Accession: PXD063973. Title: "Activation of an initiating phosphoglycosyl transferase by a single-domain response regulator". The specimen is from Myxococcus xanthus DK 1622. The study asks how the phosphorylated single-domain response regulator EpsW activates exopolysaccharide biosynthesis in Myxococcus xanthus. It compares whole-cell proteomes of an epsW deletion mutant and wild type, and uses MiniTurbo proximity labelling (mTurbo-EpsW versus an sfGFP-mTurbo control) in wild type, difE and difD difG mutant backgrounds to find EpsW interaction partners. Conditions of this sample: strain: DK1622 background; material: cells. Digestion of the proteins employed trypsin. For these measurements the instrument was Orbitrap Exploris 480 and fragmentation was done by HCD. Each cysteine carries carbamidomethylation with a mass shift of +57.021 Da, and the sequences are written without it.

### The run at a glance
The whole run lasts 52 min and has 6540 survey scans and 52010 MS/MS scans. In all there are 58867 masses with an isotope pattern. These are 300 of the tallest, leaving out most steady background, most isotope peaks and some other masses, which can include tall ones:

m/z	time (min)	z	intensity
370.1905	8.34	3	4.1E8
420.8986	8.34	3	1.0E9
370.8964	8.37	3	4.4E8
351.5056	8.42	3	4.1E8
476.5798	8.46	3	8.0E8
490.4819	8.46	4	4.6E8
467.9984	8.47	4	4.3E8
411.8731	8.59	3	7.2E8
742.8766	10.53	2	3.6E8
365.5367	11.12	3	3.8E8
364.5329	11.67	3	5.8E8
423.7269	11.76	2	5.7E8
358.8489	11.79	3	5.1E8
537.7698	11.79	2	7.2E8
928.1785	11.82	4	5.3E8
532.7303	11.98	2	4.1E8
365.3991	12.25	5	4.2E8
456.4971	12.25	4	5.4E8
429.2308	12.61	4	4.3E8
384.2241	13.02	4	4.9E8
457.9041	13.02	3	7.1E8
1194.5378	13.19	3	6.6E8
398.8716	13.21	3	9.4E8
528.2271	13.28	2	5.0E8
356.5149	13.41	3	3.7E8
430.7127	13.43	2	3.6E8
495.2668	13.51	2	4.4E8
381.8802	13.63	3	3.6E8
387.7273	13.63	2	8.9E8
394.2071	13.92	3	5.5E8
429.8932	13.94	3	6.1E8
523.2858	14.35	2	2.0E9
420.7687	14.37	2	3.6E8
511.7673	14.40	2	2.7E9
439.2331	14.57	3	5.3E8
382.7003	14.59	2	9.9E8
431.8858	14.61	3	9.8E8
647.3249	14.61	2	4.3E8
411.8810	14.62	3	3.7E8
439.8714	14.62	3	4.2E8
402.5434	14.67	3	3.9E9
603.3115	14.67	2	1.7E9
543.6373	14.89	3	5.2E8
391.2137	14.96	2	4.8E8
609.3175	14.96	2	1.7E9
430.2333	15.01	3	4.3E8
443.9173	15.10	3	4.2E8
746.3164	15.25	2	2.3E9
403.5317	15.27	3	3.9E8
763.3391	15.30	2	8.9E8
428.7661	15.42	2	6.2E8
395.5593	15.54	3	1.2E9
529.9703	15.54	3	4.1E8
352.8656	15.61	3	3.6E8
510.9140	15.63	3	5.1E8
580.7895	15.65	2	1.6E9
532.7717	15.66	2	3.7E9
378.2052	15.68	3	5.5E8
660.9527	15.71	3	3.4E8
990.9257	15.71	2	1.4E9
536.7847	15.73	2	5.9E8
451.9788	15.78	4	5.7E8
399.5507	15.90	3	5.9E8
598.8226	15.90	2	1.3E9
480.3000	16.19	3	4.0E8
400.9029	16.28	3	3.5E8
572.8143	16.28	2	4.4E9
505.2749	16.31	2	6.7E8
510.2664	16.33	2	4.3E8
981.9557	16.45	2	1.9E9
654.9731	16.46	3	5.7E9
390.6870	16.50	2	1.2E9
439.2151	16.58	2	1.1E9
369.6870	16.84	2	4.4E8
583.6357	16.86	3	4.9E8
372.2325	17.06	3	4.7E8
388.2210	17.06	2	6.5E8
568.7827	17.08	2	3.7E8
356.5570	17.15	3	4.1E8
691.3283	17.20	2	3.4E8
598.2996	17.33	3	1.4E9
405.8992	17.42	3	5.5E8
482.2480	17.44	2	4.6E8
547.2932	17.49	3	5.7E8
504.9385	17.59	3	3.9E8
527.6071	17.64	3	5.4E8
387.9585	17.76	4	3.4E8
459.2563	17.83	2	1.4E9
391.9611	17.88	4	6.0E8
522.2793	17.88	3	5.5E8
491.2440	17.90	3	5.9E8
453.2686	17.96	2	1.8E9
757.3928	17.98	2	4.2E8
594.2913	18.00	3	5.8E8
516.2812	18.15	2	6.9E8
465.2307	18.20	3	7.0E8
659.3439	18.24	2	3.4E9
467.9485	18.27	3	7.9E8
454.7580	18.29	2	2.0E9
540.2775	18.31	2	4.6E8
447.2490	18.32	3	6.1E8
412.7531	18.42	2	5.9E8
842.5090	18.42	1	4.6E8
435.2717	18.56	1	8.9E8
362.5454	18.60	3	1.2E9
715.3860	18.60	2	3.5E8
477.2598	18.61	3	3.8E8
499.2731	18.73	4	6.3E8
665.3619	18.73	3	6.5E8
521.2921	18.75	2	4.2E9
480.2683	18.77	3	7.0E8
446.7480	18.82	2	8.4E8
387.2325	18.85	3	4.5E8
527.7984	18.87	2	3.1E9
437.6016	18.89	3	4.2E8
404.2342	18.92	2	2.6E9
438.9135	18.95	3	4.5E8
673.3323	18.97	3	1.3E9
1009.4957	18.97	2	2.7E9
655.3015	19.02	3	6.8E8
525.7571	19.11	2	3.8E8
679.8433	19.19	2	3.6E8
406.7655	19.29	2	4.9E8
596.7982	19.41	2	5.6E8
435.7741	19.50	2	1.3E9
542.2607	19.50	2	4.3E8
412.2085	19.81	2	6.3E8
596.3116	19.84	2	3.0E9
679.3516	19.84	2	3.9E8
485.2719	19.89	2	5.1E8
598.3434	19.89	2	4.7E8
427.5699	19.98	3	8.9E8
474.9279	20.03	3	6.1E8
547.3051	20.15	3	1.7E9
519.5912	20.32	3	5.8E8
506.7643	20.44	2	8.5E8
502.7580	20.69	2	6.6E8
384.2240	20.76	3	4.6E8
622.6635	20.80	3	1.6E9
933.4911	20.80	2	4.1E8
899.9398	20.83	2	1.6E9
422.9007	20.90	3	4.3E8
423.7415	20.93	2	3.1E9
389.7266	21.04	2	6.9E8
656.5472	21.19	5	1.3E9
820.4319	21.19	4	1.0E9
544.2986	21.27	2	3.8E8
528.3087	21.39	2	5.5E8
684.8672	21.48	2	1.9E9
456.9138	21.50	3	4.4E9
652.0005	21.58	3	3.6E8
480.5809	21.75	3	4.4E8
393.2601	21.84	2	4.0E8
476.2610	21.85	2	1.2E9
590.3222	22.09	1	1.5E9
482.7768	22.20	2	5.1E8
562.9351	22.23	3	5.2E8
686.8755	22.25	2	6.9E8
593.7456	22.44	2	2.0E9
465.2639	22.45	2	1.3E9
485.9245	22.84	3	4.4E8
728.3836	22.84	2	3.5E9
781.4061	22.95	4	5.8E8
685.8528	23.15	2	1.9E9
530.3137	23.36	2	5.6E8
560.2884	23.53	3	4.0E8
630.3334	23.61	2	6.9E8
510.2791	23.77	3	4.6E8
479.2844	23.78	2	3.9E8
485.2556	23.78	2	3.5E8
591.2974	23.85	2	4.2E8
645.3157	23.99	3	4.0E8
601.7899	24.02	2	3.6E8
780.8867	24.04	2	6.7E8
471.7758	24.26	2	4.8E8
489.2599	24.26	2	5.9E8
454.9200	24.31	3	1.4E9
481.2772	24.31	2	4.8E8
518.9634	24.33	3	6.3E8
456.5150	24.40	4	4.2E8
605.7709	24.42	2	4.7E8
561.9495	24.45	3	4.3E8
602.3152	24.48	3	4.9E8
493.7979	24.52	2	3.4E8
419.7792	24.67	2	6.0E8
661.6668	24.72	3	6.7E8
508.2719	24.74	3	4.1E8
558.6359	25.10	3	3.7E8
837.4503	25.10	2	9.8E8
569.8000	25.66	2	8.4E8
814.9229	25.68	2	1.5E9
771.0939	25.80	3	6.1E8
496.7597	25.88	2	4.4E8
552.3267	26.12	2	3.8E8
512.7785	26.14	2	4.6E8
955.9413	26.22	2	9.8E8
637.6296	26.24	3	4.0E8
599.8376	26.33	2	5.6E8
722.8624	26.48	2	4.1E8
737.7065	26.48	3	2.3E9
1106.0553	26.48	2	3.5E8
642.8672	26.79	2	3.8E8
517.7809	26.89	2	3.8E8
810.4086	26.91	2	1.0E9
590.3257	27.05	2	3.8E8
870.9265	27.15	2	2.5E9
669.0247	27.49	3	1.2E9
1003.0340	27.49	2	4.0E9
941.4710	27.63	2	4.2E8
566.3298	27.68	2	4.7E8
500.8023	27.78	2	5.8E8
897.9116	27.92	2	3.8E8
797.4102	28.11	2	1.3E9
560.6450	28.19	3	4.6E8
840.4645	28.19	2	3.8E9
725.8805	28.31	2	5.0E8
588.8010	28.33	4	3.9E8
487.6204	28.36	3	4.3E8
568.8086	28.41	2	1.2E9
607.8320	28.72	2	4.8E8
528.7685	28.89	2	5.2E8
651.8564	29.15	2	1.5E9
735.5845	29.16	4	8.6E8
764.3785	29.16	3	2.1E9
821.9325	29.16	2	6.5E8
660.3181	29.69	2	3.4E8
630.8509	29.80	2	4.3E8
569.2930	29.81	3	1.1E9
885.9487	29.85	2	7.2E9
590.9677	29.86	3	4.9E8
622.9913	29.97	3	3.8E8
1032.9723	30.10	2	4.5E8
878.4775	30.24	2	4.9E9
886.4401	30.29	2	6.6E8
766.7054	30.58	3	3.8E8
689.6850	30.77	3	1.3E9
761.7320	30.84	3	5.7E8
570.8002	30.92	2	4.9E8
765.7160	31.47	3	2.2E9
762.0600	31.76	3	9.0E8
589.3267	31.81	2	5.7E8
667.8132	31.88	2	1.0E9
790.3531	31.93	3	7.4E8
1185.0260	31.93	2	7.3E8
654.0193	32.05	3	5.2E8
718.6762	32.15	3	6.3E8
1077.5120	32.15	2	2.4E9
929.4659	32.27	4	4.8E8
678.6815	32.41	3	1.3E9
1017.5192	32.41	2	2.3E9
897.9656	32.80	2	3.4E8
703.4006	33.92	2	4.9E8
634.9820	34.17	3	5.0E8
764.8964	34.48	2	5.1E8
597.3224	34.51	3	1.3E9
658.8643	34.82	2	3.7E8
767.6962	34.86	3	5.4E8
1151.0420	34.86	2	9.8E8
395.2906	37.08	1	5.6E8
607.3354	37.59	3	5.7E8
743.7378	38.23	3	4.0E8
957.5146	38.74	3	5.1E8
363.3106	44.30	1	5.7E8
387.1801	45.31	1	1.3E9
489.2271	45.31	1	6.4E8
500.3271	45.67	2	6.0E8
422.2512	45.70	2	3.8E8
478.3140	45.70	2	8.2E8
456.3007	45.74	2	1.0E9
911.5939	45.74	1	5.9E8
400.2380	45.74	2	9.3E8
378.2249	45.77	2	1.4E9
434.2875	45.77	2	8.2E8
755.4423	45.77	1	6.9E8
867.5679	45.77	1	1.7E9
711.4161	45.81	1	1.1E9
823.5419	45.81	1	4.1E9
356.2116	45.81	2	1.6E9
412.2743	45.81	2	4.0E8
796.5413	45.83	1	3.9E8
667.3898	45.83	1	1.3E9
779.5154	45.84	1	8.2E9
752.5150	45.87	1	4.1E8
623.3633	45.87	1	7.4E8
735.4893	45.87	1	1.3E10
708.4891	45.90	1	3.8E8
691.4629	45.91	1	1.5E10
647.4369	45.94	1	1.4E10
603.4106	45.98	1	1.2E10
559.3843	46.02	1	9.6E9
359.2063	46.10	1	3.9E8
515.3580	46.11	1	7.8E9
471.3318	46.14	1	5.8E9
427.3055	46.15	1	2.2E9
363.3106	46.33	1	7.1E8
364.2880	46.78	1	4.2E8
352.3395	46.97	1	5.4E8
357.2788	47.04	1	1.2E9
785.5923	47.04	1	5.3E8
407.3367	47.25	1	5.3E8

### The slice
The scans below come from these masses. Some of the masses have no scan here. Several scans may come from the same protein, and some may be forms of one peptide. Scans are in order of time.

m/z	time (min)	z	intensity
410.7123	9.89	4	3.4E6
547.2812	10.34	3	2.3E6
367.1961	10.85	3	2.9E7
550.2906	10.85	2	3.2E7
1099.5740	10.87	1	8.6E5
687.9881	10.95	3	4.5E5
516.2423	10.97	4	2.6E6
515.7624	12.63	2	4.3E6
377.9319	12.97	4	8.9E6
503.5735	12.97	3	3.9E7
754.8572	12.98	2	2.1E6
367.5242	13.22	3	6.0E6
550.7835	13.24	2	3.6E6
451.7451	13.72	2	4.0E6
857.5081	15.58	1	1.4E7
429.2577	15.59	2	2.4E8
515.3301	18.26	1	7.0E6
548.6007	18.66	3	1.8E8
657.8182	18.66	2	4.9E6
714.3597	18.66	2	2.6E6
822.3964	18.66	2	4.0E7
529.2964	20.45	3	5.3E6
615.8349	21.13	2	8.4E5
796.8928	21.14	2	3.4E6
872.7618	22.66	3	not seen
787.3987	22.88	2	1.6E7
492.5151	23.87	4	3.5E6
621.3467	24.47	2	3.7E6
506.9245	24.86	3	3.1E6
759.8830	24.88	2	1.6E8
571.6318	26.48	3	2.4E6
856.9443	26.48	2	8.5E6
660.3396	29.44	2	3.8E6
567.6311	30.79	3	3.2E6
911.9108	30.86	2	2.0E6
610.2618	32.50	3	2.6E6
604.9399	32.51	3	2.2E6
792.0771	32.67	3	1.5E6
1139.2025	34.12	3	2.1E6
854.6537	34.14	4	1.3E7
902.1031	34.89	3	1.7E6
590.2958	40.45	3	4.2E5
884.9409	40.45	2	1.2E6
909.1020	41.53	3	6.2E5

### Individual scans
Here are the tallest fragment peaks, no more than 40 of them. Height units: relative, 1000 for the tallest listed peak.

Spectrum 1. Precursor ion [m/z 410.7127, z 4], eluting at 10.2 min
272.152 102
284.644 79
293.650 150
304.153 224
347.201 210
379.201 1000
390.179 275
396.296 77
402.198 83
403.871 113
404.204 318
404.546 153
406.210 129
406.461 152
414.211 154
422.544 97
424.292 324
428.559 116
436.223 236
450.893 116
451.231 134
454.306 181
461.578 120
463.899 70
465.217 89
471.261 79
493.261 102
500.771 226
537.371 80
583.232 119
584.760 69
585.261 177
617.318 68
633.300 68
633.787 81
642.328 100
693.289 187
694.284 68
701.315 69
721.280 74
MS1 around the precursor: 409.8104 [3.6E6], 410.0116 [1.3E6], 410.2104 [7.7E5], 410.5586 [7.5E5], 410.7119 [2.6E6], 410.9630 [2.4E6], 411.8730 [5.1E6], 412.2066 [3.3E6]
Likeliest peptide: QEVEDERKGDPIPK, good
Labelled peaks: y9^3 = 347.201 | prec-H2O^4 = 406.210 | prec-NH3^4 = 406.461 | y11^3 = 428.559 | y4 = 454.306 | y12^3 = 461.578 | b5-H2O = 583.232 | b10-H2O^2 = 584.760 | b10-NH3^2 = 585.261 | b11-H2O^2 = 633.300 | b11-NH3^2 = 633.787 | y11^2 = 642.328

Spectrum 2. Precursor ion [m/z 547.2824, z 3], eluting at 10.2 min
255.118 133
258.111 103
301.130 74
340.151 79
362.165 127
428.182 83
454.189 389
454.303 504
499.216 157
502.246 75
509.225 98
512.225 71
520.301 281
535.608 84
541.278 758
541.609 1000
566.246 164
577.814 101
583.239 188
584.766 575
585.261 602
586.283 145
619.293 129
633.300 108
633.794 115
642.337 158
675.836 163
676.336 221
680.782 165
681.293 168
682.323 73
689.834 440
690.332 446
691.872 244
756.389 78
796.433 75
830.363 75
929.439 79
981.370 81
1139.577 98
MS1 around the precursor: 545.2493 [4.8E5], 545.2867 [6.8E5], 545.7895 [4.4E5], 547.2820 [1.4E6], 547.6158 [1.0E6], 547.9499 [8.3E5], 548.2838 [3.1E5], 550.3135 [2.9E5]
Likeliest peptide: QEVEDERKGDPIPK, good
Labelled peaks: b2 = 258.111 | b3-NH3 = 340.151 | y4 = 454.303 | y9^2 = 520.301 | prec-H2O^3 = 541.278 | prec-NH3^3 = 541.609 | y10^2 = 577.814 | b5-H2O = 583.239 | b10-H2O^2 = 584.766 | b10-NH3^2 = 585.261 | b11-H2O^2 = 633.300 | b11-NH3^2 = 633.794 | y11^2 = 642.337 | b12-H2O^2 = 689.834 | b12-NH3^2 = 690.332 | y12^2 = 691.872 | y13^2 = 756.389

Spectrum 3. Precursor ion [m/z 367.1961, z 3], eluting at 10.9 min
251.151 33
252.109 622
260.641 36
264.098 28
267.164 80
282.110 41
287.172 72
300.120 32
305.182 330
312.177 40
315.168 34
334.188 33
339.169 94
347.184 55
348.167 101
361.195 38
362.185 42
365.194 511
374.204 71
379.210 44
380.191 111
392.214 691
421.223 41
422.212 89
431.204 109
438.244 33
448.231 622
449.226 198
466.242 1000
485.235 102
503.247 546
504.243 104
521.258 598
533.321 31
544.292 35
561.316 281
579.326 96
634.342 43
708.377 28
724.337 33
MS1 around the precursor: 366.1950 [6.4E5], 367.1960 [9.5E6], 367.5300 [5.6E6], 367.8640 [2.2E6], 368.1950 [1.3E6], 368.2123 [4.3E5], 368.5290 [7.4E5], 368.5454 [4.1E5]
Likeliest peptide: NHLTIESTGK, firm
Labelled peaks: HL internal = 251.151 | b2 = 252.109 | y3-H2O = 287.172 | y3 = 305.182 | b3-H2O = 347.184 | b3-NH3 = 348.167 | prec-H2O^3 = 361.195 | b3 = 365.194 | y4-H2O = 374.204 | y4 = 392.214 | a4 = 438.244 | b4-H2O = 448.231 | b4 = 466.242 | y5-H2O = 503.247 | y5 = 521.258 | b5-H2O = 561.316 | b5 = 579.326 | y6 = 634.342

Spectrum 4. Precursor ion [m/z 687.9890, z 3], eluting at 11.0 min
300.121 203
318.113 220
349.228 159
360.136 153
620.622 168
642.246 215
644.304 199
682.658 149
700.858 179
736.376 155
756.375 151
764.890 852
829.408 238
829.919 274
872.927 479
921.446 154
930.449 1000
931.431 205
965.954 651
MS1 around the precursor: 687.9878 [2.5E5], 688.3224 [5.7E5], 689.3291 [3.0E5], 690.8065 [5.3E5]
Likeliest peptide: MADSEGASEDKEDVAPVRR, good
Labelled peaks: b3 = 318.113 | y6^2 = 349.228 | y18^3 = 644.304 | y12^2 = 700.858 | y13^2 = 736.376 | y14-NH3^2 = 756.375 | y14^2 = 764.890 | y15^2 = 829.408 | y16^2 = 872.927 | y17-H2O^2 = 921.446 | y17^2 = 930.449 | y18^2 = 965.954

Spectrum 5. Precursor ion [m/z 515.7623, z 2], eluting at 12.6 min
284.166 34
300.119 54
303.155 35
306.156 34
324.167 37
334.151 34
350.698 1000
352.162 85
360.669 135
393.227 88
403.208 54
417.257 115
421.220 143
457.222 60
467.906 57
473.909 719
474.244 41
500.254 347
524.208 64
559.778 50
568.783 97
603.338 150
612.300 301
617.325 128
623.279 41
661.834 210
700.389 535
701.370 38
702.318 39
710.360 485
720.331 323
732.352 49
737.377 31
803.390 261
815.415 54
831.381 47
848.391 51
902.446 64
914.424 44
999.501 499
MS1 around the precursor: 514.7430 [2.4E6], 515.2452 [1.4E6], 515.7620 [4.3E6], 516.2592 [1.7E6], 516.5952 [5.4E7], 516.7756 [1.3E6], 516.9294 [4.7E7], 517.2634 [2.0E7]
Likeliest peptide: VQADIRAEE, fair
Labelled peaks: y8-H2O^2 = 457.222 | y5 = 617.325 | y6 = 732.352 | y7 = 803.390 | y8-NH3 = 914.424

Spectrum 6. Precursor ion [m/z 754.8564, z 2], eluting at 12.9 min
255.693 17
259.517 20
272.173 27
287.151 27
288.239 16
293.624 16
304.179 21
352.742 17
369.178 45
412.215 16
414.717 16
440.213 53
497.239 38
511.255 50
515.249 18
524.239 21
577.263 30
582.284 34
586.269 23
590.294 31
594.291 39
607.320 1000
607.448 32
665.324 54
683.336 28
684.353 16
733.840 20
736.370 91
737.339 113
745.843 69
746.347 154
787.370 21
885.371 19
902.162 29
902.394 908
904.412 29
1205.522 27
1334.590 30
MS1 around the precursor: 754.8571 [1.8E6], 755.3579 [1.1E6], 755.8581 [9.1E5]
Likeliest peptide: FRGHSMADPATYR, good
Labelled peaks: b2-NH3 = 287.151 | b2 = 304.179 | b11-H2O^2 = 577.263 | b11^2 = 586.269 | y5-NH3 = 590.294 | y5 = 607.320 | prec-H2O^2 = 745.843 | prec-NH3^2 = 746.347 | b7 = 787.370 | b8-NH3 = 885.371 | b8 = 902.394 | y11 = 1205.522 | b12 = 1334.590

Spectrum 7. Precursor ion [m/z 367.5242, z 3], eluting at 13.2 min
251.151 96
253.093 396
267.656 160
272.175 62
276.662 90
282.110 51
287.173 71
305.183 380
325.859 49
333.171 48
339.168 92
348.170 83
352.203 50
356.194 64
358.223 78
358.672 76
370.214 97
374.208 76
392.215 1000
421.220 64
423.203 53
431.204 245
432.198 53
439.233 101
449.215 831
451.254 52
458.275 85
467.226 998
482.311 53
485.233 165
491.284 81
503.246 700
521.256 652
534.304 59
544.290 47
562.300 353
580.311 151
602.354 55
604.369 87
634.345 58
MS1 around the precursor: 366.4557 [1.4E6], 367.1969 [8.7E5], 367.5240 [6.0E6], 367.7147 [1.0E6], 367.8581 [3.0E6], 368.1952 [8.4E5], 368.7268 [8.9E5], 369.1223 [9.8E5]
Against scan 3, the neutral mass is about 0.98 Da heavier. Shared peaks include scan 3's y3, y4, y5 and y6. Moved by the same mass: scan 3's b2 to 253.093, b4 to 467.226, b5 to 580.311.
Likeliest peptide: N(deam)HLTIESTGK, firm
Labelled peaks: HL internal = 251.151 | b2 = 253.093 | y3-H2O = 287.173 | y3 = 305.183 | b3-H2O = 348.170 | y4-H2O = 374.208 | y4 = 392.215 | a4 = 439.233 | b8^2 = 449.215 | b4 = 467.226 | y5-H2O = 503.246 | y5 = 521.256 | b5-H2O = 562.300 | b5 = 580.311 | y6 = 634.345

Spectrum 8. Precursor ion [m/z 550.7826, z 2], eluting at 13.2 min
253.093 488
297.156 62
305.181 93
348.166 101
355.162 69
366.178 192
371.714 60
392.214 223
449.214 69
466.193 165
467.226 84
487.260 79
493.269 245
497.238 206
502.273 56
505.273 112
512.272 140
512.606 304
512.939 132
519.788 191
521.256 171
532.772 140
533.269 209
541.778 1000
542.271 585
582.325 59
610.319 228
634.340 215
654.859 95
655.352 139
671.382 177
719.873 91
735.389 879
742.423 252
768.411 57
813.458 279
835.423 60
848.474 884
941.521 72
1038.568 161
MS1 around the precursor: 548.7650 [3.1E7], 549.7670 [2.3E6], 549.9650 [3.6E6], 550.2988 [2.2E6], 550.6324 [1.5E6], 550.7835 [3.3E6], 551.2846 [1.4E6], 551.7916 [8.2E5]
Same neutral mass as scan 7, in a different charge state and at about the same time. Recurring here: scan 7's b2, b4, b8^2, y3, y4, y5 and y6.
Likeliest peptide: N(deam)HLTIESTGK, firm
Labelled peaks: b2 = 253.093 | y3 = 305.181 | b3-H2O = 348.166 | b3 = 366.178 | y4 = 392.214 | b8^2 = 449.214 | b4 = 467.226 | y9^2 = 493.269 | y5 = 521.256 | prec-H2O^2 = 541.778 | prec-NH3^2 = 542.271 | y6 = 634.340 | y7 = 735.389 | y8 = 848.474

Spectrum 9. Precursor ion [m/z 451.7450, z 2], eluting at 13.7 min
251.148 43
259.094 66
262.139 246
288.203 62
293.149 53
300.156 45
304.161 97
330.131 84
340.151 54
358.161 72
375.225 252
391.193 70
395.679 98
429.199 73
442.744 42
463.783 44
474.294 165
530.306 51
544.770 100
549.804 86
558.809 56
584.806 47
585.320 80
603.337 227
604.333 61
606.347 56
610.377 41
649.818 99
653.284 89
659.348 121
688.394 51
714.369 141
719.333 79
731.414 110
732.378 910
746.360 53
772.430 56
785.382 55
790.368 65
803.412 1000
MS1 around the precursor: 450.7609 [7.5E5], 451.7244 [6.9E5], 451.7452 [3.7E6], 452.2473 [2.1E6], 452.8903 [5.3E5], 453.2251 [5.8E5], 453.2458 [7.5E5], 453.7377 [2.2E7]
Likeliest peptide: VAEEVLDK, firm
Labelled peaks: EE internal = 259.094 | y2 = 262.139 | b3 = 300.156 | AEE internal = 330.131 | EEV-H2O internal = 340.151 | EEV internal = 358.161 | y3 = 375.225 | b4 = 429.199 | prec-H2O^2 = 442.744 | y4 = 474.294 | y5-H2O = 585.320 | y5 = 603.337 | y6-H2O = 714.369 | y6 = 732.378 | y7 = 803.412

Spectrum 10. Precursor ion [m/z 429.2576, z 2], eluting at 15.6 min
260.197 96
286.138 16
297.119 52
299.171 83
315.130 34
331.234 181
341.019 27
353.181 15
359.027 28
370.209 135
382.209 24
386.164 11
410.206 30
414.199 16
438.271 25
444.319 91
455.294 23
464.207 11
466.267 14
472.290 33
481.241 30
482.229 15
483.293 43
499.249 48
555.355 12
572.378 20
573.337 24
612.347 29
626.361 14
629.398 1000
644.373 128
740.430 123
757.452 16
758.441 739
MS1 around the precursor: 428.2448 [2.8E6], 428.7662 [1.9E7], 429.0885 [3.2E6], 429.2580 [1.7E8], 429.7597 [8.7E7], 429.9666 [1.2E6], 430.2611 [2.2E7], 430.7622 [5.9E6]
Likeliest peptide: VEGQIALK, firm
Labelled peaks: y2 = 260.197 | b3 = 286.138 | EGQ-H2O internal = 297.119 | GQI internal = 299.171 | EGQ internal = 315.130 | y3 = 331.234 | GQIA internal = 370.209 | b4 = 414.199 | y4 = 444.319 | y5-NH3 = 555.355 | y5 = 572.378 | y6 = 629.398 | y7-H2O = 740.430 | y7 = 758.441

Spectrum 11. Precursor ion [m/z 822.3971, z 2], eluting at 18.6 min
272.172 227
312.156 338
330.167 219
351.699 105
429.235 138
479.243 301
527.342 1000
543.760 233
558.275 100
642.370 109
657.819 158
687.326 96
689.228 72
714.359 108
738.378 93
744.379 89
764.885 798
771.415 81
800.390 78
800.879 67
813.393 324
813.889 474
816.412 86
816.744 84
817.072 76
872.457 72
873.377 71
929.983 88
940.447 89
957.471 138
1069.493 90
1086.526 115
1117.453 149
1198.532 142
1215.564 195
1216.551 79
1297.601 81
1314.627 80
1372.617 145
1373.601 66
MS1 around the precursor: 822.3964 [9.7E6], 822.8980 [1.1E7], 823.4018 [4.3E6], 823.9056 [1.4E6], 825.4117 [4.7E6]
Likeliest peptide: DTIVEEGEEDVRPR, firm
Labelled peaks: y2 = 272.172 | b3-H2O = 312.156 | b3 = 330.167 | b4 = 429.235 | y8^2 = 479.243 | y4 = 527.342 | y9^2 = 543.760 | b5 = 558.275 | y5 = 642.370 | y11^2 = 657.819 | b6 = 687.326 | y12^2 = 714.359 | y13^2 = 764.885 | y6 = 771.415 | prec-H2O^2 = 813.393 | prec-NH3^2 = 813.889 | b8 = 873.377 | y8-NH3 = 940.447 | y8 = 957.471 | y9-NH3 = 1069.493 | y9 = 1086.526 | b10 = 1117.453 | y10 = 1215.564 | y11-NH3 = 1297.601 | y11 = 1314.627 | b12 = 1372.617

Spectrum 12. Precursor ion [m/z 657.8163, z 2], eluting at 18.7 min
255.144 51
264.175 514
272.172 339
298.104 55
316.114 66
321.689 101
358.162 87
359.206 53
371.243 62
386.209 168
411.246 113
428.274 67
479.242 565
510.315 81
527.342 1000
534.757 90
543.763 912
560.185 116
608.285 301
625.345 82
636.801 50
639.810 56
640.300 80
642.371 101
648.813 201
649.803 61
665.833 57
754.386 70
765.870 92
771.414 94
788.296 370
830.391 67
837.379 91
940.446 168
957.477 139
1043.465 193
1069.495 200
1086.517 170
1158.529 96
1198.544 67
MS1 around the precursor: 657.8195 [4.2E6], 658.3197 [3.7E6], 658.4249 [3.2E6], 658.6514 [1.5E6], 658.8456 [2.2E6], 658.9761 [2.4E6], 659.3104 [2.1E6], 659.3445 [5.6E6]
Relative to scan 11, this peptide measures about 329.16 Da lighter. The two peak together, so the shorter may have broken off the longer in the ion source. The peaks in common include that scan's y2, y4, y5, y6, y8, y8^2, y9 and y9^2. Moved by the same mass: that scan's b6 to 358.162 (b3 here), b10 to 788.296 (b7 here), b12 to 1043.465 (b9 here).
Likeliest peptide: VEEGEEDVRPR, firm
Labelled peaks: y2-NH3 = 255.144 | y2 = 272.172 | EEG-H2O internal = 298.104 | EEG internal = 316.114 | y5^2 = 321.689 | b3 = 358.162 | y6^2 = 386.209 | y3-NH3 = 411.246 | y3 = 428.274 | y8^2 = 479.242 | y4-NH3 = 510.315 | y4 = 527.342 | y9-H2O^2 = 534.757 | y9^2 = 543.763 | y10^2 = 608.285 | y5-NH3 = 625.345 | y5 = 642.371 | prec-H2O^2 = 648.813 | y6-NH3 = 754.386 | y6 = 771.414 | b7 = 788.296 | y8-NH3 = 940.446 | y8 = 957.477 | b9 = 1043.465 | y9-NH3 = 1069.495 | y9 = 1086.517 | y10-NH3 = 1198.544

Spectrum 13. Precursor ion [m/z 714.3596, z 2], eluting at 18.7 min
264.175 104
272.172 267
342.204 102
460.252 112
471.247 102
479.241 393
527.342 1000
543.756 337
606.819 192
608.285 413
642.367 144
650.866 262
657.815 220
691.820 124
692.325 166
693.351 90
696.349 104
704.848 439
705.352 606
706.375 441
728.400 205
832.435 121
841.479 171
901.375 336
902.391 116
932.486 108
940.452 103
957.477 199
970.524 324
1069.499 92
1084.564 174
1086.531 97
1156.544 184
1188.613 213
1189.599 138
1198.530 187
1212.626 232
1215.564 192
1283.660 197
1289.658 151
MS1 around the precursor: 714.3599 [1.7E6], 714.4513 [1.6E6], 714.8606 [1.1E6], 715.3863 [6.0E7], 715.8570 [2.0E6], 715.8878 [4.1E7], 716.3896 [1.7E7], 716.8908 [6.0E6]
Relative to scan 12, the neutral mass is about 113.09 Da heavier. The two peak together, so the shorter may have broken off the longer in the ion source. Recurring here: scan 12's y2, y4, y5, y8, y8^2, y9, y9^2 and y10^2. Shifted by that mass: scan 12's b3 to 471.247 (b4 here), b7 to 901.375 (b8 here), b9 to 1156.544 (b10 here).
Likeliest peptide: IVEEGEEDVRPR, firm
Labelled peaks: y2 = 272.172 | b3 = 342.204 | b4 = 471.247 | y8^2 = 479.241 | y4 = 527.342 | y9^2 = 543.756 | y10^2 = 608.285 | y5 = 642.367 | y11^2 = 657.815 | prec-H2O^2 = 705.352 | b8 = 901.375 | y8-NH3 = 940.452 | y8 = 957.477 | y9-NH3 = 1069.499 | y9 = 1086.531 | b10 = 1156.544 | y10-NH3 = 1198.530 | y10 = 1215.564

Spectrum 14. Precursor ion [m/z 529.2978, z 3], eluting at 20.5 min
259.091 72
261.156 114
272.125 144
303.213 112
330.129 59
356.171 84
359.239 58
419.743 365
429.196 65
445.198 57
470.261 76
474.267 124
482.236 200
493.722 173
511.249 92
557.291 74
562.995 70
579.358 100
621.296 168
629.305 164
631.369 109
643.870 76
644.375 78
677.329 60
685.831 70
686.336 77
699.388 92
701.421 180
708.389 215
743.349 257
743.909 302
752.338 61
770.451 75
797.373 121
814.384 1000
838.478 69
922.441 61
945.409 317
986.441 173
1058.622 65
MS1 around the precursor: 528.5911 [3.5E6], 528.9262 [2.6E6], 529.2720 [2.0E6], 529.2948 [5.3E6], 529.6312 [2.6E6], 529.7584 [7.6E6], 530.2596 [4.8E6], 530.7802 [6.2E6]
Likeliest peptide: VAEEVLDKAGITVNK, firm
Labelled peaks: y2 = 261.156 | b4 = 429.196 | y12^2 = 643.870 | y12^2 13C = 644.375 | y13-H2O^2 = 699.388 | y13^2 = 708.389 | y14^2 = 743.909 | y10 = 1058.622

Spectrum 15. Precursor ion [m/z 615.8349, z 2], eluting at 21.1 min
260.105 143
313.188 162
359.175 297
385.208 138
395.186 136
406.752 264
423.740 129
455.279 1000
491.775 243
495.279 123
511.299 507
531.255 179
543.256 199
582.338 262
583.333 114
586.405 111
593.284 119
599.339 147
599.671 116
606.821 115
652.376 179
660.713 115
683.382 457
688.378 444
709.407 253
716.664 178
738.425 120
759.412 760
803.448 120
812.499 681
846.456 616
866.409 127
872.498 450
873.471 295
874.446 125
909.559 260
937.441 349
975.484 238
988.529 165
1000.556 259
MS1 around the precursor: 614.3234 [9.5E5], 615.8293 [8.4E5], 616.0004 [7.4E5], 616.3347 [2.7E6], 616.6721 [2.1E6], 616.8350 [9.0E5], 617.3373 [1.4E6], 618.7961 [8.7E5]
Likeliest peptide: VMQLAAGNLSAR, good
Labelled peaks: QLA internal = 313.188 | b3 = 359.175 | y10-H2O^2 = 491.775 | y7 = 688.378 | y8 = 759.412 | y9 = 872.498 | y10 = 1000.556
Probable co-eluting peptide: VPAQM(ox)PPEAPPELVAKR (3+), giving y5 = 586.405 | y7 = 812.499 | b8 = 866.409 | y8 = 909.559 | b9 = 937.441

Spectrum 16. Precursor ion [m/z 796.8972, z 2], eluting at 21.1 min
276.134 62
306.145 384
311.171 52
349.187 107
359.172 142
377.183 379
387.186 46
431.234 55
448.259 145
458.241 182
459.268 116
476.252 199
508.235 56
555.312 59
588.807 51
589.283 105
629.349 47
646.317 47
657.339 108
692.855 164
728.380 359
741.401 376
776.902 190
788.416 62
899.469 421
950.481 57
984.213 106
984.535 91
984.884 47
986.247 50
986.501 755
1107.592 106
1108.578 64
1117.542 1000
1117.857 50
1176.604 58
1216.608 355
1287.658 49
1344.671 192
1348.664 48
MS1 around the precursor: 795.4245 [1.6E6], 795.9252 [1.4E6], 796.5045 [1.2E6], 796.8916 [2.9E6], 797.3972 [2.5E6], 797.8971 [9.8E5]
Likeliest peptide: TFGAVMSTGPNAGQVR, firm
Labelled peaks: FGA internal = 276.134 | b3 = 306.145 | a4 = 349.187 | b4-H2O = 359.172 | b4 = 377.183 | a5 = 448.259 | b5-H2O = 458.241 | y4 = 459.268 | b5 = 476.252 | b6-H2O = 589.283 | y7 = 741.401 | y9 = 899.469 | y10 = 986.501 | y11 = 1117.542 | y12 = 1216.608 | y13 = 1287.658 | y14 = 1344.671

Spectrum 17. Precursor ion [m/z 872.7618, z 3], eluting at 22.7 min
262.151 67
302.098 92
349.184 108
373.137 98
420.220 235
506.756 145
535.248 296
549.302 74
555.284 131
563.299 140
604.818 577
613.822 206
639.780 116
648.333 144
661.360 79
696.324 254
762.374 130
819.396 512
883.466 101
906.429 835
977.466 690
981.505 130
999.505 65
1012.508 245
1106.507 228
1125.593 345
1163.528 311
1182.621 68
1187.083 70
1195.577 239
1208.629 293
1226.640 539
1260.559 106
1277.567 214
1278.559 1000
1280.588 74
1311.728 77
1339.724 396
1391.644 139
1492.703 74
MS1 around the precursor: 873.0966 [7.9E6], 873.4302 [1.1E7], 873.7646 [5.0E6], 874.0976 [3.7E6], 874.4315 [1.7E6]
Likeliest peptide: VQADIRAEELTINGEASGNIDASSR, good
Labelled peaks: y2 = 262.151 | y3 = 349.184 | y4 = 420.220 | b9^2 = 506.756 | y5 = 535.248 | b10^2 = 563.299 | b11-H2O^2 = 604.818 | b11^2 = 613.822 | y6 = 648.333 | b12-H2O^2 = 661.360 | y7 = 762.374 | y8 = 819.396 | b8 = 883.466 | y9 = 906.429 | y10 = 977.466 | b9 = 1012.508 | y11 = 1106.507 | b10 = 1125.593 | y12 = 1163.528 | b11-H2O = 1208.629 | b11 = 1226.640 | y13 = 1277.567 | a12 = 1311.728 | b12 = 1339.724

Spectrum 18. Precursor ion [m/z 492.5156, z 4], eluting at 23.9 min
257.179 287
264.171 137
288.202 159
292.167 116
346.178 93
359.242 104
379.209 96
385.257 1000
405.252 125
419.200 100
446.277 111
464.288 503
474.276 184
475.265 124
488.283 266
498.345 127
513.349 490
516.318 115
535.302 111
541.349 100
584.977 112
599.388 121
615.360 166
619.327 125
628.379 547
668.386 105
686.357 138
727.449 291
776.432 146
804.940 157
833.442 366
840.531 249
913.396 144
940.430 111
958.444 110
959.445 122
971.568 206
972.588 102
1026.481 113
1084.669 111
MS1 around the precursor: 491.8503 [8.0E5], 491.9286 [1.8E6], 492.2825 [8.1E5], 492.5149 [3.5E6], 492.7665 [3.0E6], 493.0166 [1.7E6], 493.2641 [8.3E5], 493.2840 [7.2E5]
Likeliest peptide: LTSGGTDNHLMLVDLRPK, firm
Labelled peaks: y4^2 = 257.179 | y4 = 513.349 | y16^3 = 584.977 | y5 = 628.379 | y11^2 = 668.386 | y6 = 727.449 | y13^2 = 776.432 | y14^2 = 804.940 | y15^2 = 833.442 | y7 = 840.531 | y8 = 971.568 | y9 = 1084.669

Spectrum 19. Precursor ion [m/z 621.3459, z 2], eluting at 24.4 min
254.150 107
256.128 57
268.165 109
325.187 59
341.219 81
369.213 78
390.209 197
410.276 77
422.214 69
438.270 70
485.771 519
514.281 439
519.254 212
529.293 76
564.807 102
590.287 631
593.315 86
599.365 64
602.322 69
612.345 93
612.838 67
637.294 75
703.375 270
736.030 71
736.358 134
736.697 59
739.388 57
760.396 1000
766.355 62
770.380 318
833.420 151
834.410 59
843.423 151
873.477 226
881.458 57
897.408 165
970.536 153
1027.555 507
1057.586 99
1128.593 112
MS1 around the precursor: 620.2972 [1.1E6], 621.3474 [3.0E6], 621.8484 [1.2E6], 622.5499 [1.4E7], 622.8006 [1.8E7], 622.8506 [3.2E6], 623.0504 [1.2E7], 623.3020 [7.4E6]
Likeliest peptide: LTGPLGLAEGGTR, firm
Labelled peaks: b3-H2O = 254.150 | TGP internal = 256.128 | GPL internal = 268.165 | GPLG internal = 325.187 | a4 = 341.219 | b4 = 369.213 | y4 = 390.209 | y10^2 = 485.771 | y11^2 = 514.281 | y5 = 519.254 | y12^2 = 564.807 | y6 = 590.287 | prec-H2O^2 = 612.345 | prec-NH3^2 = 612.838 | y7 = 703.375 | y8 = 760.396 | y9 = 873.477 | y10 = 970.536 | y11 = 1027.555 | y12 = 1128.593

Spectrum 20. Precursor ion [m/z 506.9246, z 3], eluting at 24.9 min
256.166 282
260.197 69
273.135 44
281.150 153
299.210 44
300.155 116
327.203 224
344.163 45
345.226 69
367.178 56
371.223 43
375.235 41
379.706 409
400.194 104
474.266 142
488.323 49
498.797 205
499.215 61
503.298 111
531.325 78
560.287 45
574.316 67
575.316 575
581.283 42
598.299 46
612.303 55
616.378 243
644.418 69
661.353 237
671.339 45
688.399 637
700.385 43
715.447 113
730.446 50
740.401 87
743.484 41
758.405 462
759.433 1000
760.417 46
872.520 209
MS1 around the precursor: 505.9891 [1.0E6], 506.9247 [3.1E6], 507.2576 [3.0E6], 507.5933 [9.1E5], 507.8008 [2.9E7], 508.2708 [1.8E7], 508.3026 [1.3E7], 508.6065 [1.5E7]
Likeliest peptide: VNWPTYPSGQELK, firm
Labelled peaks: y2 = 260.197 | y7^2 = 379.706 | b3 = 400.194 | PSGQE internal = 499.215 | y10^2 = 560.287 | y5 = 574.316 | b5 = 598.299 | PSGQEL internal = 612.303 | y6 = 661.353 | y7-H2O = 740.401 | y7 = 758.405

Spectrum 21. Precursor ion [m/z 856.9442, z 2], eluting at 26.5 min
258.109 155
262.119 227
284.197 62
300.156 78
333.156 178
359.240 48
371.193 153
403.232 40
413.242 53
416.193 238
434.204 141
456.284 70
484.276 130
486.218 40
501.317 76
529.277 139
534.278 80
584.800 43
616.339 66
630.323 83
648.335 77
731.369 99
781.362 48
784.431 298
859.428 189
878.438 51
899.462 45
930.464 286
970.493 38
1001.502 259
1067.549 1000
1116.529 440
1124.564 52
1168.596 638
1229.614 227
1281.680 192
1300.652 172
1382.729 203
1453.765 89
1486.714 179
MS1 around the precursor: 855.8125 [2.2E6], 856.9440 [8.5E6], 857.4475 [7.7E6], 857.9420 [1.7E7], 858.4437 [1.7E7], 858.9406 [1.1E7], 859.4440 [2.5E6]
Likeliest peptide: LIGEALDAAQDDAALAR, firm
Labelled peaks: GEA internal = 258.109 | b3 = 284.197 | IGE internal = 300.156 | y3 = 359.240 | IGEA internal = 371.193 | b4 = 413.242 | a5 = 456.284 | b5 = 484.276 | y5 = 501.317 | y6 = 616.339 | y7 = 731.369 | y8 = 859.428 | y9 = 930.464 | y10 = 1001.502 | y11 = 1116.529 | y12 = 1229.614 | y13 = 1300.652 | y15 = 1486.714
Probable co-eluting peptide: NFATITPADGPVQIDR (2+), giving b2 = 262.119 | b3 = 333.156 | y3 = 403.232 | b4 = 434.204 | b6 = 648.335 | y7 = 784.431 | y8 = 899.462 | y9 = 970.493 | y10 = 1067.549 | y11 = 1168.596 | y12 = 1281.680 | y13 = 1382.729 | y14 = 1453.765

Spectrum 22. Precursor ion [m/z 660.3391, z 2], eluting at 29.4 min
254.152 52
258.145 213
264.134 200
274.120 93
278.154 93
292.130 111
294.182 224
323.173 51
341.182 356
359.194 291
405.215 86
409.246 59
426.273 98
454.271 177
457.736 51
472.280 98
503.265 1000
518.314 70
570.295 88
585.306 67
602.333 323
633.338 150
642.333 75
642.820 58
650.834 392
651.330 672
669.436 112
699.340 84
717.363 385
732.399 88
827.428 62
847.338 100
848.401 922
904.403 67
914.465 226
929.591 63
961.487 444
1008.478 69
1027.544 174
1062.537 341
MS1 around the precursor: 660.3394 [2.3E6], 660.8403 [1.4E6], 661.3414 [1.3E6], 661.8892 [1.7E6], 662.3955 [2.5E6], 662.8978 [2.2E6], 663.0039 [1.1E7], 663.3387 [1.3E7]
Likeliest peptide: SGLTLMDVPQMK, firm
Labelled peaks: b3 = 258.145 | y2 = 278.154 | b4-H2O = 341.182 | b4 = 359.194 | b5-H2O = 454.271 | b5 = 472.280 | y4 = 503.265 | b6-H2O = 585.306 | y5 = 602.333 | prec-H2O^2 = 651.330 | y6 = 717.363 | y7 = 848.401 | b9 = 914.465 | y8 = 961.487 | y9 = 1062.537

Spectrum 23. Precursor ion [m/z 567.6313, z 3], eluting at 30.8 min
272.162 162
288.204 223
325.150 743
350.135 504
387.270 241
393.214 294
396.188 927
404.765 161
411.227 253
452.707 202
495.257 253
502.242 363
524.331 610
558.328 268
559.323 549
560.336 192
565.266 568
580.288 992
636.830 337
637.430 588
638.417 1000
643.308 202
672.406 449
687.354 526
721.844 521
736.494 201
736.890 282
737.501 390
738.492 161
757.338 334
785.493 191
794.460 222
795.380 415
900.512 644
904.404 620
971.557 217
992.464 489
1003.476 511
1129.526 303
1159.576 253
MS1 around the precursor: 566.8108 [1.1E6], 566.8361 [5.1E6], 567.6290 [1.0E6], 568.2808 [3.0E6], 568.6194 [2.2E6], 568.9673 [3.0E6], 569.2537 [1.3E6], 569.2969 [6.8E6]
Likeliest peptide: EVVTLGVVFNHMAER, firm
Labelled peaks: TLG internal = 272.162 | b4-H2O = 411.227 | y7^2 = 452.707 | y8^2 = 502.242 | y10^2 = 580.288 | y11^2 = 636.830 | y5 = 643.308 | y12^2 = 687.354 | y13^2 = 736.890 | y6 = 757.338 | y7 = 904.404 | y8 = 1003.476 | y10 = 1159.576

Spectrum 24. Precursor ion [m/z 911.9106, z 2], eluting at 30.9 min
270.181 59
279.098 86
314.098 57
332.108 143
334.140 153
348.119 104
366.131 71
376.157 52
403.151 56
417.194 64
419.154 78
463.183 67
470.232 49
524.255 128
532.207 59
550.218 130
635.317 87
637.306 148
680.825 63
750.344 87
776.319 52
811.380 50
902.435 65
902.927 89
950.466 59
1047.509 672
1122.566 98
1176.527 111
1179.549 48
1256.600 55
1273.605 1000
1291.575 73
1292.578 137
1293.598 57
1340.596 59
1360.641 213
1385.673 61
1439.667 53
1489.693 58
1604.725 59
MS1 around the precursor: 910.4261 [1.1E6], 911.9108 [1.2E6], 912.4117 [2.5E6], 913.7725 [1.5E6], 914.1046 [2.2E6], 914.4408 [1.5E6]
Likeliest peptide: FADESPEPSLDELW(diox)R, good
Labelled peaks: DES-H2O internal = 314.098 | DES internal = 332.108 | b3 = 334.140 | y2-NH3 = 376.157 | b4 = 463.183 | y8^2 = 524.255 | b5-H2O = 532.207 | b5 = 550.218 | y4 = 635.317 | y10^2 = 637.306 | y11^2 = 680.825 | y5 = 750.344 | b7 = 776.319 | y7 = 950.466 | y8 = 1047.509 | y10-NH3 = 1256.600 | y10 = 1273.605 | y11 = 1360.641 | y12 = 1489.693 | y13 = 1604.725

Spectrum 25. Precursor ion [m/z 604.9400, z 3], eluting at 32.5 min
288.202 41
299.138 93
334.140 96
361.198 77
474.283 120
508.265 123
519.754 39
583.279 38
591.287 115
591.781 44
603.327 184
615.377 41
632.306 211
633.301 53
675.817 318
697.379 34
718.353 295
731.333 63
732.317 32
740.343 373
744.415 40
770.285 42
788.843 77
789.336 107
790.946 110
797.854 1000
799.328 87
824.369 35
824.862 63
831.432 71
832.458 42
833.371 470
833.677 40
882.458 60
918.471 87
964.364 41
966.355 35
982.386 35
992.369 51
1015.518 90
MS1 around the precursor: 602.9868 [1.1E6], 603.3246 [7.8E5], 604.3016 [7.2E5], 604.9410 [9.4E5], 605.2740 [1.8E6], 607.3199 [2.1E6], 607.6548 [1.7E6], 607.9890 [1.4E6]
Compared with scan 24, the neutral mass is about 10.01 Da lighter. The peaks in common include scan 24's b3. Shifted by that mass, divided by the ion's charge: scan 24's y10^2 to 632.306, y11^2 to 675.817.
Likeliest peptide: FADESPEPSLDELWR and a sodium ion in place of a proton (+21.982 Da), position not fixed by the fragments, good
Labelled peaks: b3 = 334.140 | y2 = 361.198 | y3 = 474.283 | y8^2 = 508.265 | y4 = 603.327 | y10^2 = 632.306 | y11^2 = 675.817 | y5 = 718.353 | y12-H2O^2 = 731.333 | y12^2 = 740.343 | y13-H2O^2 = 788.843 | y13-NH3^2 = 789.336 | y13^2 = 797.854 | y14-H2O^2 = 824.369 | y14-NH3^2 = 824.862 | y6 = 831.432 | y14^2 = 833.371 | y7 = 918.471 | b9-H2O = 964.364 | b9 = 982.386 | y8 = 1015.518

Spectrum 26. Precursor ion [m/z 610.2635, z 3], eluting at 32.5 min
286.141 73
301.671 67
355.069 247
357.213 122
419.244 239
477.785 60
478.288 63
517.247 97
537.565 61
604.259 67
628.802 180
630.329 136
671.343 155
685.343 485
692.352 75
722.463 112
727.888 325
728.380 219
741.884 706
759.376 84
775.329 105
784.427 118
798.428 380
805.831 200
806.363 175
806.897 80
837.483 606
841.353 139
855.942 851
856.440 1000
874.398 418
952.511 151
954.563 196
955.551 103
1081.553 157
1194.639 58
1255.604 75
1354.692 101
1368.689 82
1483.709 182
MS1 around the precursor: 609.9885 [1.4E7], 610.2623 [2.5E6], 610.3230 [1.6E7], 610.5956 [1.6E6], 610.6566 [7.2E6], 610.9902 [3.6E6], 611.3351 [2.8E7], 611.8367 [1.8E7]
Likeliest peptide: FADESPEPSLDELWR + a potassium ion in place of a proton (+37.956 Da) (site open), tentative
Labelled peaks: y13^3 = 537.565 | prec-H2O^3 = 604.259 | y13^2 = 805.831 | y14^2 = 841.353

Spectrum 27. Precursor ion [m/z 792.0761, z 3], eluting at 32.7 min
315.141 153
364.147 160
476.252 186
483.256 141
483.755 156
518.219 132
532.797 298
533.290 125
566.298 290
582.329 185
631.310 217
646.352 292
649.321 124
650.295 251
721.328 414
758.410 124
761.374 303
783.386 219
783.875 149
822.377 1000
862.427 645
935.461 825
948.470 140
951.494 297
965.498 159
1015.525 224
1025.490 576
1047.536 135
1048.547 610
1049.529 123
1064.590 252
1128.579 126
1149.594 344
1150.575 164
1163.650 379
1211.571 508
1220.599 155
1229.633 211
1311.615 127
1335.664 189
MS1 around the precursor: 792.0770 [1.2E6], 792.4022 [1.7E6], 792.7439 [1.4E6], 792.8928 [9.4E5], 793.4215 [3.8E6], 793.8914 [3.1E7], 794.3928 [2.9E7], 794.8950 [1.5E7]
Likeliest peptide: QAQLRPGDVVVWYTDGLTEAR, good
Labelled peaks: y4 = 476.252 | b9^2 = 483.256 | b9^2 13C = 483.755 | b10^2 = 532.797 | b11^2 = 582.329 | y6 = 646.352 | y7 = 761.374 | y8 = 862.427 | y18-NH3^2 = 1015.525 | y9 = 1025.490 | b10 = 1064.590 | b11 = 1163.650 | y10 = 1211.571

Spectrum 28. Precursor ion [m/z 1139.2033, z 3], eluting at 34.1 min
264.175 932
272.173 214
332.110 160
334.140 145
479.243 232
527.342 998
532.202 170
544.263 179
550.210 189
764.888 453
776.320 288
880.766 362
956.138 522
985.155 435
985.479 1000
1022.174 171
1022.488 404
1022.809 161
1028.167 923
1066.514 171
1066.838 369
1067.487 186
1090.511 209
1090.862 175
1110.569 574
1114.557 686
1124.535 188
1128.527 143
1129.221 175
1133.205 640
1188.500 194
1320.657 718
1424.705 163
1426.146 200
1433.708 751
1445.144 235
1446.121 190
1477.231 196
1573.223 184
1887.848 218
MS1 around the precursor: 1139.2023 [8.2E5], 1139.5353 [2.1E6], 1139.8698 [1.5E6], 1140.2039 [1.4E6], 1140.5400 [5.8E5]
Relative to scan 11, this peptide measures about 1771.81 Da heavier. Recurring here: that scan's y2, y4, y8^2 and y13^2.
Likeliest peptide: FADESPEPSLDELWRDTIVEEGEEDVRPR, good
Labelled peaks: y4^2 = 264.175 | y2 = 272.173 | DES internal = 332.110 | b3 = 334.140 | y8^2 = 479.243 | y4 = 527.342 | b5-H2O = 532.202 | b5 = 550.210 | y13^2 = 764.888 | b7 = 776.320 | y26^3 = 1028.167 | y18^2 = 1114.557 | prec-H2O^3 = 1133.205 | b11 = 1188.500 | y22^2 = 1320.657 | y24-H2O^2 = 1424.705 | y24^2 = 1433.708 | b25^2 = 1445.144 | y25^2 = 1477.231 | b16 = 1887.848

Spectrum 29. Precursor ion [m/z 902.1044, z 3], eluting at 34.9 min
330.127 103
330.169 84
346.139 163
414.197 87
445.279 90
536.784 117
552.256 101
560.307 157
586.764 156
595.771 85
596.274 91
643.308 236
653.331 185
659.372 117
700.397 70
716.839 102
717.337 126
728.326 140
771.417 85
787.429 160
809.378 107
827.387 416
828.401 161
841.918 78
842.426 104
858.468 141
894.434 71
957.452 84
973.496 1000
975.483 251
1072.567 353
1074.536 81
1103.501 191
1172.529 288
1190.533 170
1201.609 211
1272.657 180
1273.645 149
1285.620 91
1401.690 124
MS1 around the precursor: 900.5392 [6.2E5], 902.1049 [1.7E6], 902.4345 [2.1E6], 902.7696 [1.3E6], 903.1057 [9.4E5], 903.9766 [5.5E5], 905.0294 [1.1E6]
Likeliest peptide: QGLAQDDVFESIEAEVN(deam)AQVDQAVK, firm
Labelled peaks: DDV internal = 330.127 | ESI internal = 330.169 | VN(deam)AQ internal = 414.197 | y4 = 445.279 | y10^2 = 536.784 | y5 = 560.307 | b6-NH3 = 596.274 | y6 = 659.372 | b7 = 728.326 | y7 = 787.429 | b8-H2O = 809.378 | b8 = 827.387 | y8 = 858.468 | y9 = 973.496 | y10 = 1072.567 | b10 = 1103.501 | b11-H2O = 1172.529 | b11 = 1190.533 | y11 = 1201.609 | y12 = 1272.657 | b12-H2O = 1285.620 | y13 = 1401.690

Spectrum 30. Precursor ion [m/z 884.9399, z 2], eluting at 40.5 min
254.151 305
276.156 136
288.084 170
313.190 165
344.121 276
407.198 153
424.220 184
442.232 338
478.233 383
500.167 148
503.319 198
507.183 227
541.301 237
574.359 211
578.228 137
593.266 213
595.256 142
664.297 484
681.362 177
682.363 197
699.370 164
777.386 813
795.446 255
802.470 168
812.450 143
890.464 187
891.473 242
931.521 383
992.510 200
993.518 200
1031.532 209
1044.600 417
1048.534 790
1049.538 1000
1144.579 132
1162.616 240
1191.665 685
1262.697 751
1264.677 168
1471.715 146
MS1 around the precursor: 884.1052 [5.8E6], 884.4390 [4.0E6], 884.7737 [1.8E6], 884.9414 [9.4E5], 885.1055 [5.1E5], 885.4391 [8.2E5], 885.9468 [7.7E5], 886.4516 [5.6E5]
Likeliest peptide: DNNYAFLEEVAGSIVK, firm
Labelled peaks: b3 = 344.121 | y5 = 503.319 | b4 = 507.183 | y6 = 574.359 | b5 = 578.228 | y8 = 802.470 | y9 = 931.521 | y10 = 1044.600 | y11 = 1191.665 | y12 = 1262.697

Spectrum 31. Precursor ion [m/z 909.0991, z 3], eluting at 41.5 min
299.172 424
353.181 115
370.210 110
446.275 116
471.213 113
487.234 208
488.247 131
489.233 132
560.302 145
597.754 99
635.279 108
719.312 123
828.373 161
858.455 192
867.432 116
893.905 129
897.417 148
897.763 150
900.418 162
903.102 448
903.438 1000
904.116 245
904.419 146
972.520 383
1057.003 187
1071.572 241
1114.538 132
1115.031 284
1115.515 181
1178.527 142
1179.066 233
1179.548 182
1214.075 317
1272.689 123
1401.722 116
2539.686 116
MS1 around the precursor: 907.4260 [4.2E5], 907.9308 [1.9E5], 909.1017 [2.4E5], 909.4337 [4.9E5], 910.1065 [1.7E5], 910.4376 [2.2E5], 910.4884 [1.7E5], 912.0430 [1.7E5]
Likeliest peptide: QGLAQDDVFESIEAEVNAQVDQAVK, carrying a sodium ion in place of a proton (+21.982 Da) at an undetermined site, tentative
Labelled peaks: b3 = 299.172 | b4-NH3 = 353.181 | b4 = 370.210 | y5 = 560.302 | y8 = 858.455 | prec-H2O^3 = 903.102 | prec-NH3^3 = 903.438 | y9 = 972.520 | y19^2 = 1057.003 | y10 = 1071.572 | y20^2 = 1114.538 | y20^2 13C = 1115.031 | y21^2 = 1178.527 | y22^2 = 1214.075

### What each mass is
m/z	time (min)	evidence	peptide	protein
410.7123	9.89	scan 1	QEVEDERKGDPIPK	pdhA
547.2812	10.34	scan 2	QEVEDERKGDPIPK	pdhA
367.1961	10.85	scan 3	NHLTIESTGK	bacN
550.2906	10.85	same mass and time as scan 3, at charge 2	NHLTIESTGK	bacN
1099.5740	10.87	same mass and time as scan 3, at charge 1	NHLTIESTGK	bacN
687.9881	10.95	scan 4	MADSEGASEDKEDVAPVRR	HAMP domain protein (Q1D3P3)
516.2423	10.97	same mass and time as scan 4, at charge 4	MADSEGASEDKEDVAPVRR	HAMP domain protein (Q1D3P3)
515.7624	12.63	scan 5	VQADIRAEE (uncertain)	bacN, if the peptide is right
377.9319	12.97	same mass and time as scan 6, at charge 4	FRGHSMADPATYR	pdhA
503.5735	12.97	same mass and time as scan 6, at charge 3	FRGHSMADPATYR	pdhA
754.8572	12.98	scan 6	FRGHSMADPATYR	pdhA
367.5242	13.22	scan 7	N(deam)HLTIESTGK	bacN
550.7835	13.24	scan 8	N(deam)HLTIESTGK	bacN
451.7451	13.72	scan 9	VAEEVLDK	glyA
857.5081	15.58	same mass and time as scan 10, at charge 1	VEGQIALK	bacN
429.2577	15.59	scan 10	VEGQIALK	bacN
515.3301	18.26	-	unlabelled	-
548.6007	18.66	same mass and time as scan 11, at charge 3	DTIVEEGEEDVRPR	pdhA
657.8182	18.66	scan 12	VEEGEEDVRPR	pdhA
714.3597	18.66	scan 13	IVEEGEEDVRPR	pdhA
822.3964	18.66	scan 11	DTIVEEGEEDVRPR	pdhA
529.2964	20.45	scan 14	VAEEVLDKAGITVNK	glyA
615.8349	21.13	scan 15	VMQLAAGNLSAR	HAMP domain protein (Q1D3P3)
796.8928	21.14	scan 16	TFGAVMSTGPNAGQVR	csd3
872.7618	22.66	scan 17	VQADIRAEELTINGEASGNIDASSR	bacN
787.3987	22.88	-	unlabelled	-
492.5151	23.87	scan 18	LTSGGTDNHLMLVDLRPK	glyA
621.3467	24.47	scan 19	LTGPLGLAEGGTR	HAMP domain protein (Q1D3P3)
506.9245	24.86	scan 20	VNWPTYPSGQELK	pdhA
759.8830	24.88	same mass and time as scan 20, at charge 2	VNWPTYPSGQELK	pdhA
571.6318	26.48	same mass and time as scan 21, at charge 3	LIGEALDAAQDDAALAR	glyA
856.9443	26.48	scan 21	LIGEALDAAQDDAALAR	glyA
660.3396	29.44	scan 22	SGLTLMDVPQMK	Uncharacterized protein (Q1D4U8)
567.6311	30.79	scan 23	EVVTLGVVFNHMAER	HAMP domain protein (Q1D3P3)
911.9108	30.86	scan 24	FADESPEPSLDELW(diox)R	pdhA
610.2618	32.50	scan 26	FADESPEPSLDELWR plus a potassium ion in place of a proton (+37.956 Da), site not determined (only a guess)	pdhA, if the peptide is right
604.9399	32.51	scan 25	FADESPEPSLDELWR with a sodium ion in place of a proton (+21.982 Da); the site is not settled	pdhA
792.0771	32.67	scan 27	QAQLRPGDVVVWYTDGLTEAR	HAMP domain protein (Q1D3P3)
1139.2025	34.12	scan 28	FADESPEPSLDELWRDTIVEEGEEDVRPR	pdhA
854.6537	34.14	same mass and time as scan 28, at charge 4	FADESPEPSLDELWRDTIVEEGEEDVRPR	pdhA
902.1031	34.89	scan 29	QGLAQDDVFESIEAEVN(deam)AQVDQAVK	pdhA
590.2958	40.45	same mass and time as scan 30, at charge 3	DNNYAFLEEVAGSIVK	HAMP domain protein (Q1D3P3)
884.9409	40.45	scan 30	DNNYAFLEEVAGSIVK	HAMP domain protein (Q1D3P3)
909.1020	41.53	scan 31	QGLAQDDVFESIEAEVNAQVDQAVK with a sodium ion in place of a proton (+21.982 Da) (unlocalised) (only a guess)	pdhA, if the peptide is right

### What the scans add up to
- Scans 1, 2, 6, 11, 12, 13, 20, 24, 25, 28 and 29: 9 peptides of Pyruvate dehydrogenase E1 component subunit alpha (pdhA, Q1D8Y8). These scans cover residues 258-270, 273-286, 294-347 and 355-367 of its 389 residues. Scans 26 and 31 may belong here too.
- Scans 3, 7, 8, 10 and 17: 3 peptides of Bactofilin BacN (bacN, Q1D3H0). These scans cover residues 31-73 of its 113 residues. Scan 5 may belong here too.
- Scans 4, 15, 19, 23, 27 and 30: 6 peptides of HAMP domain protein (MXAN_4562, Q1D3P3). These scans cover residues 45-57, 146-161, 179-197, 294-305, 315-329 and 512-532 of its 591 residues.
- Scans 9, 14, 18 and 21: 4 peptides of Serine hydroxymethyltransferase (glyA, Q1D345). These scans cover residues 306-323, 329-343 and 382-398 of its 418 residues.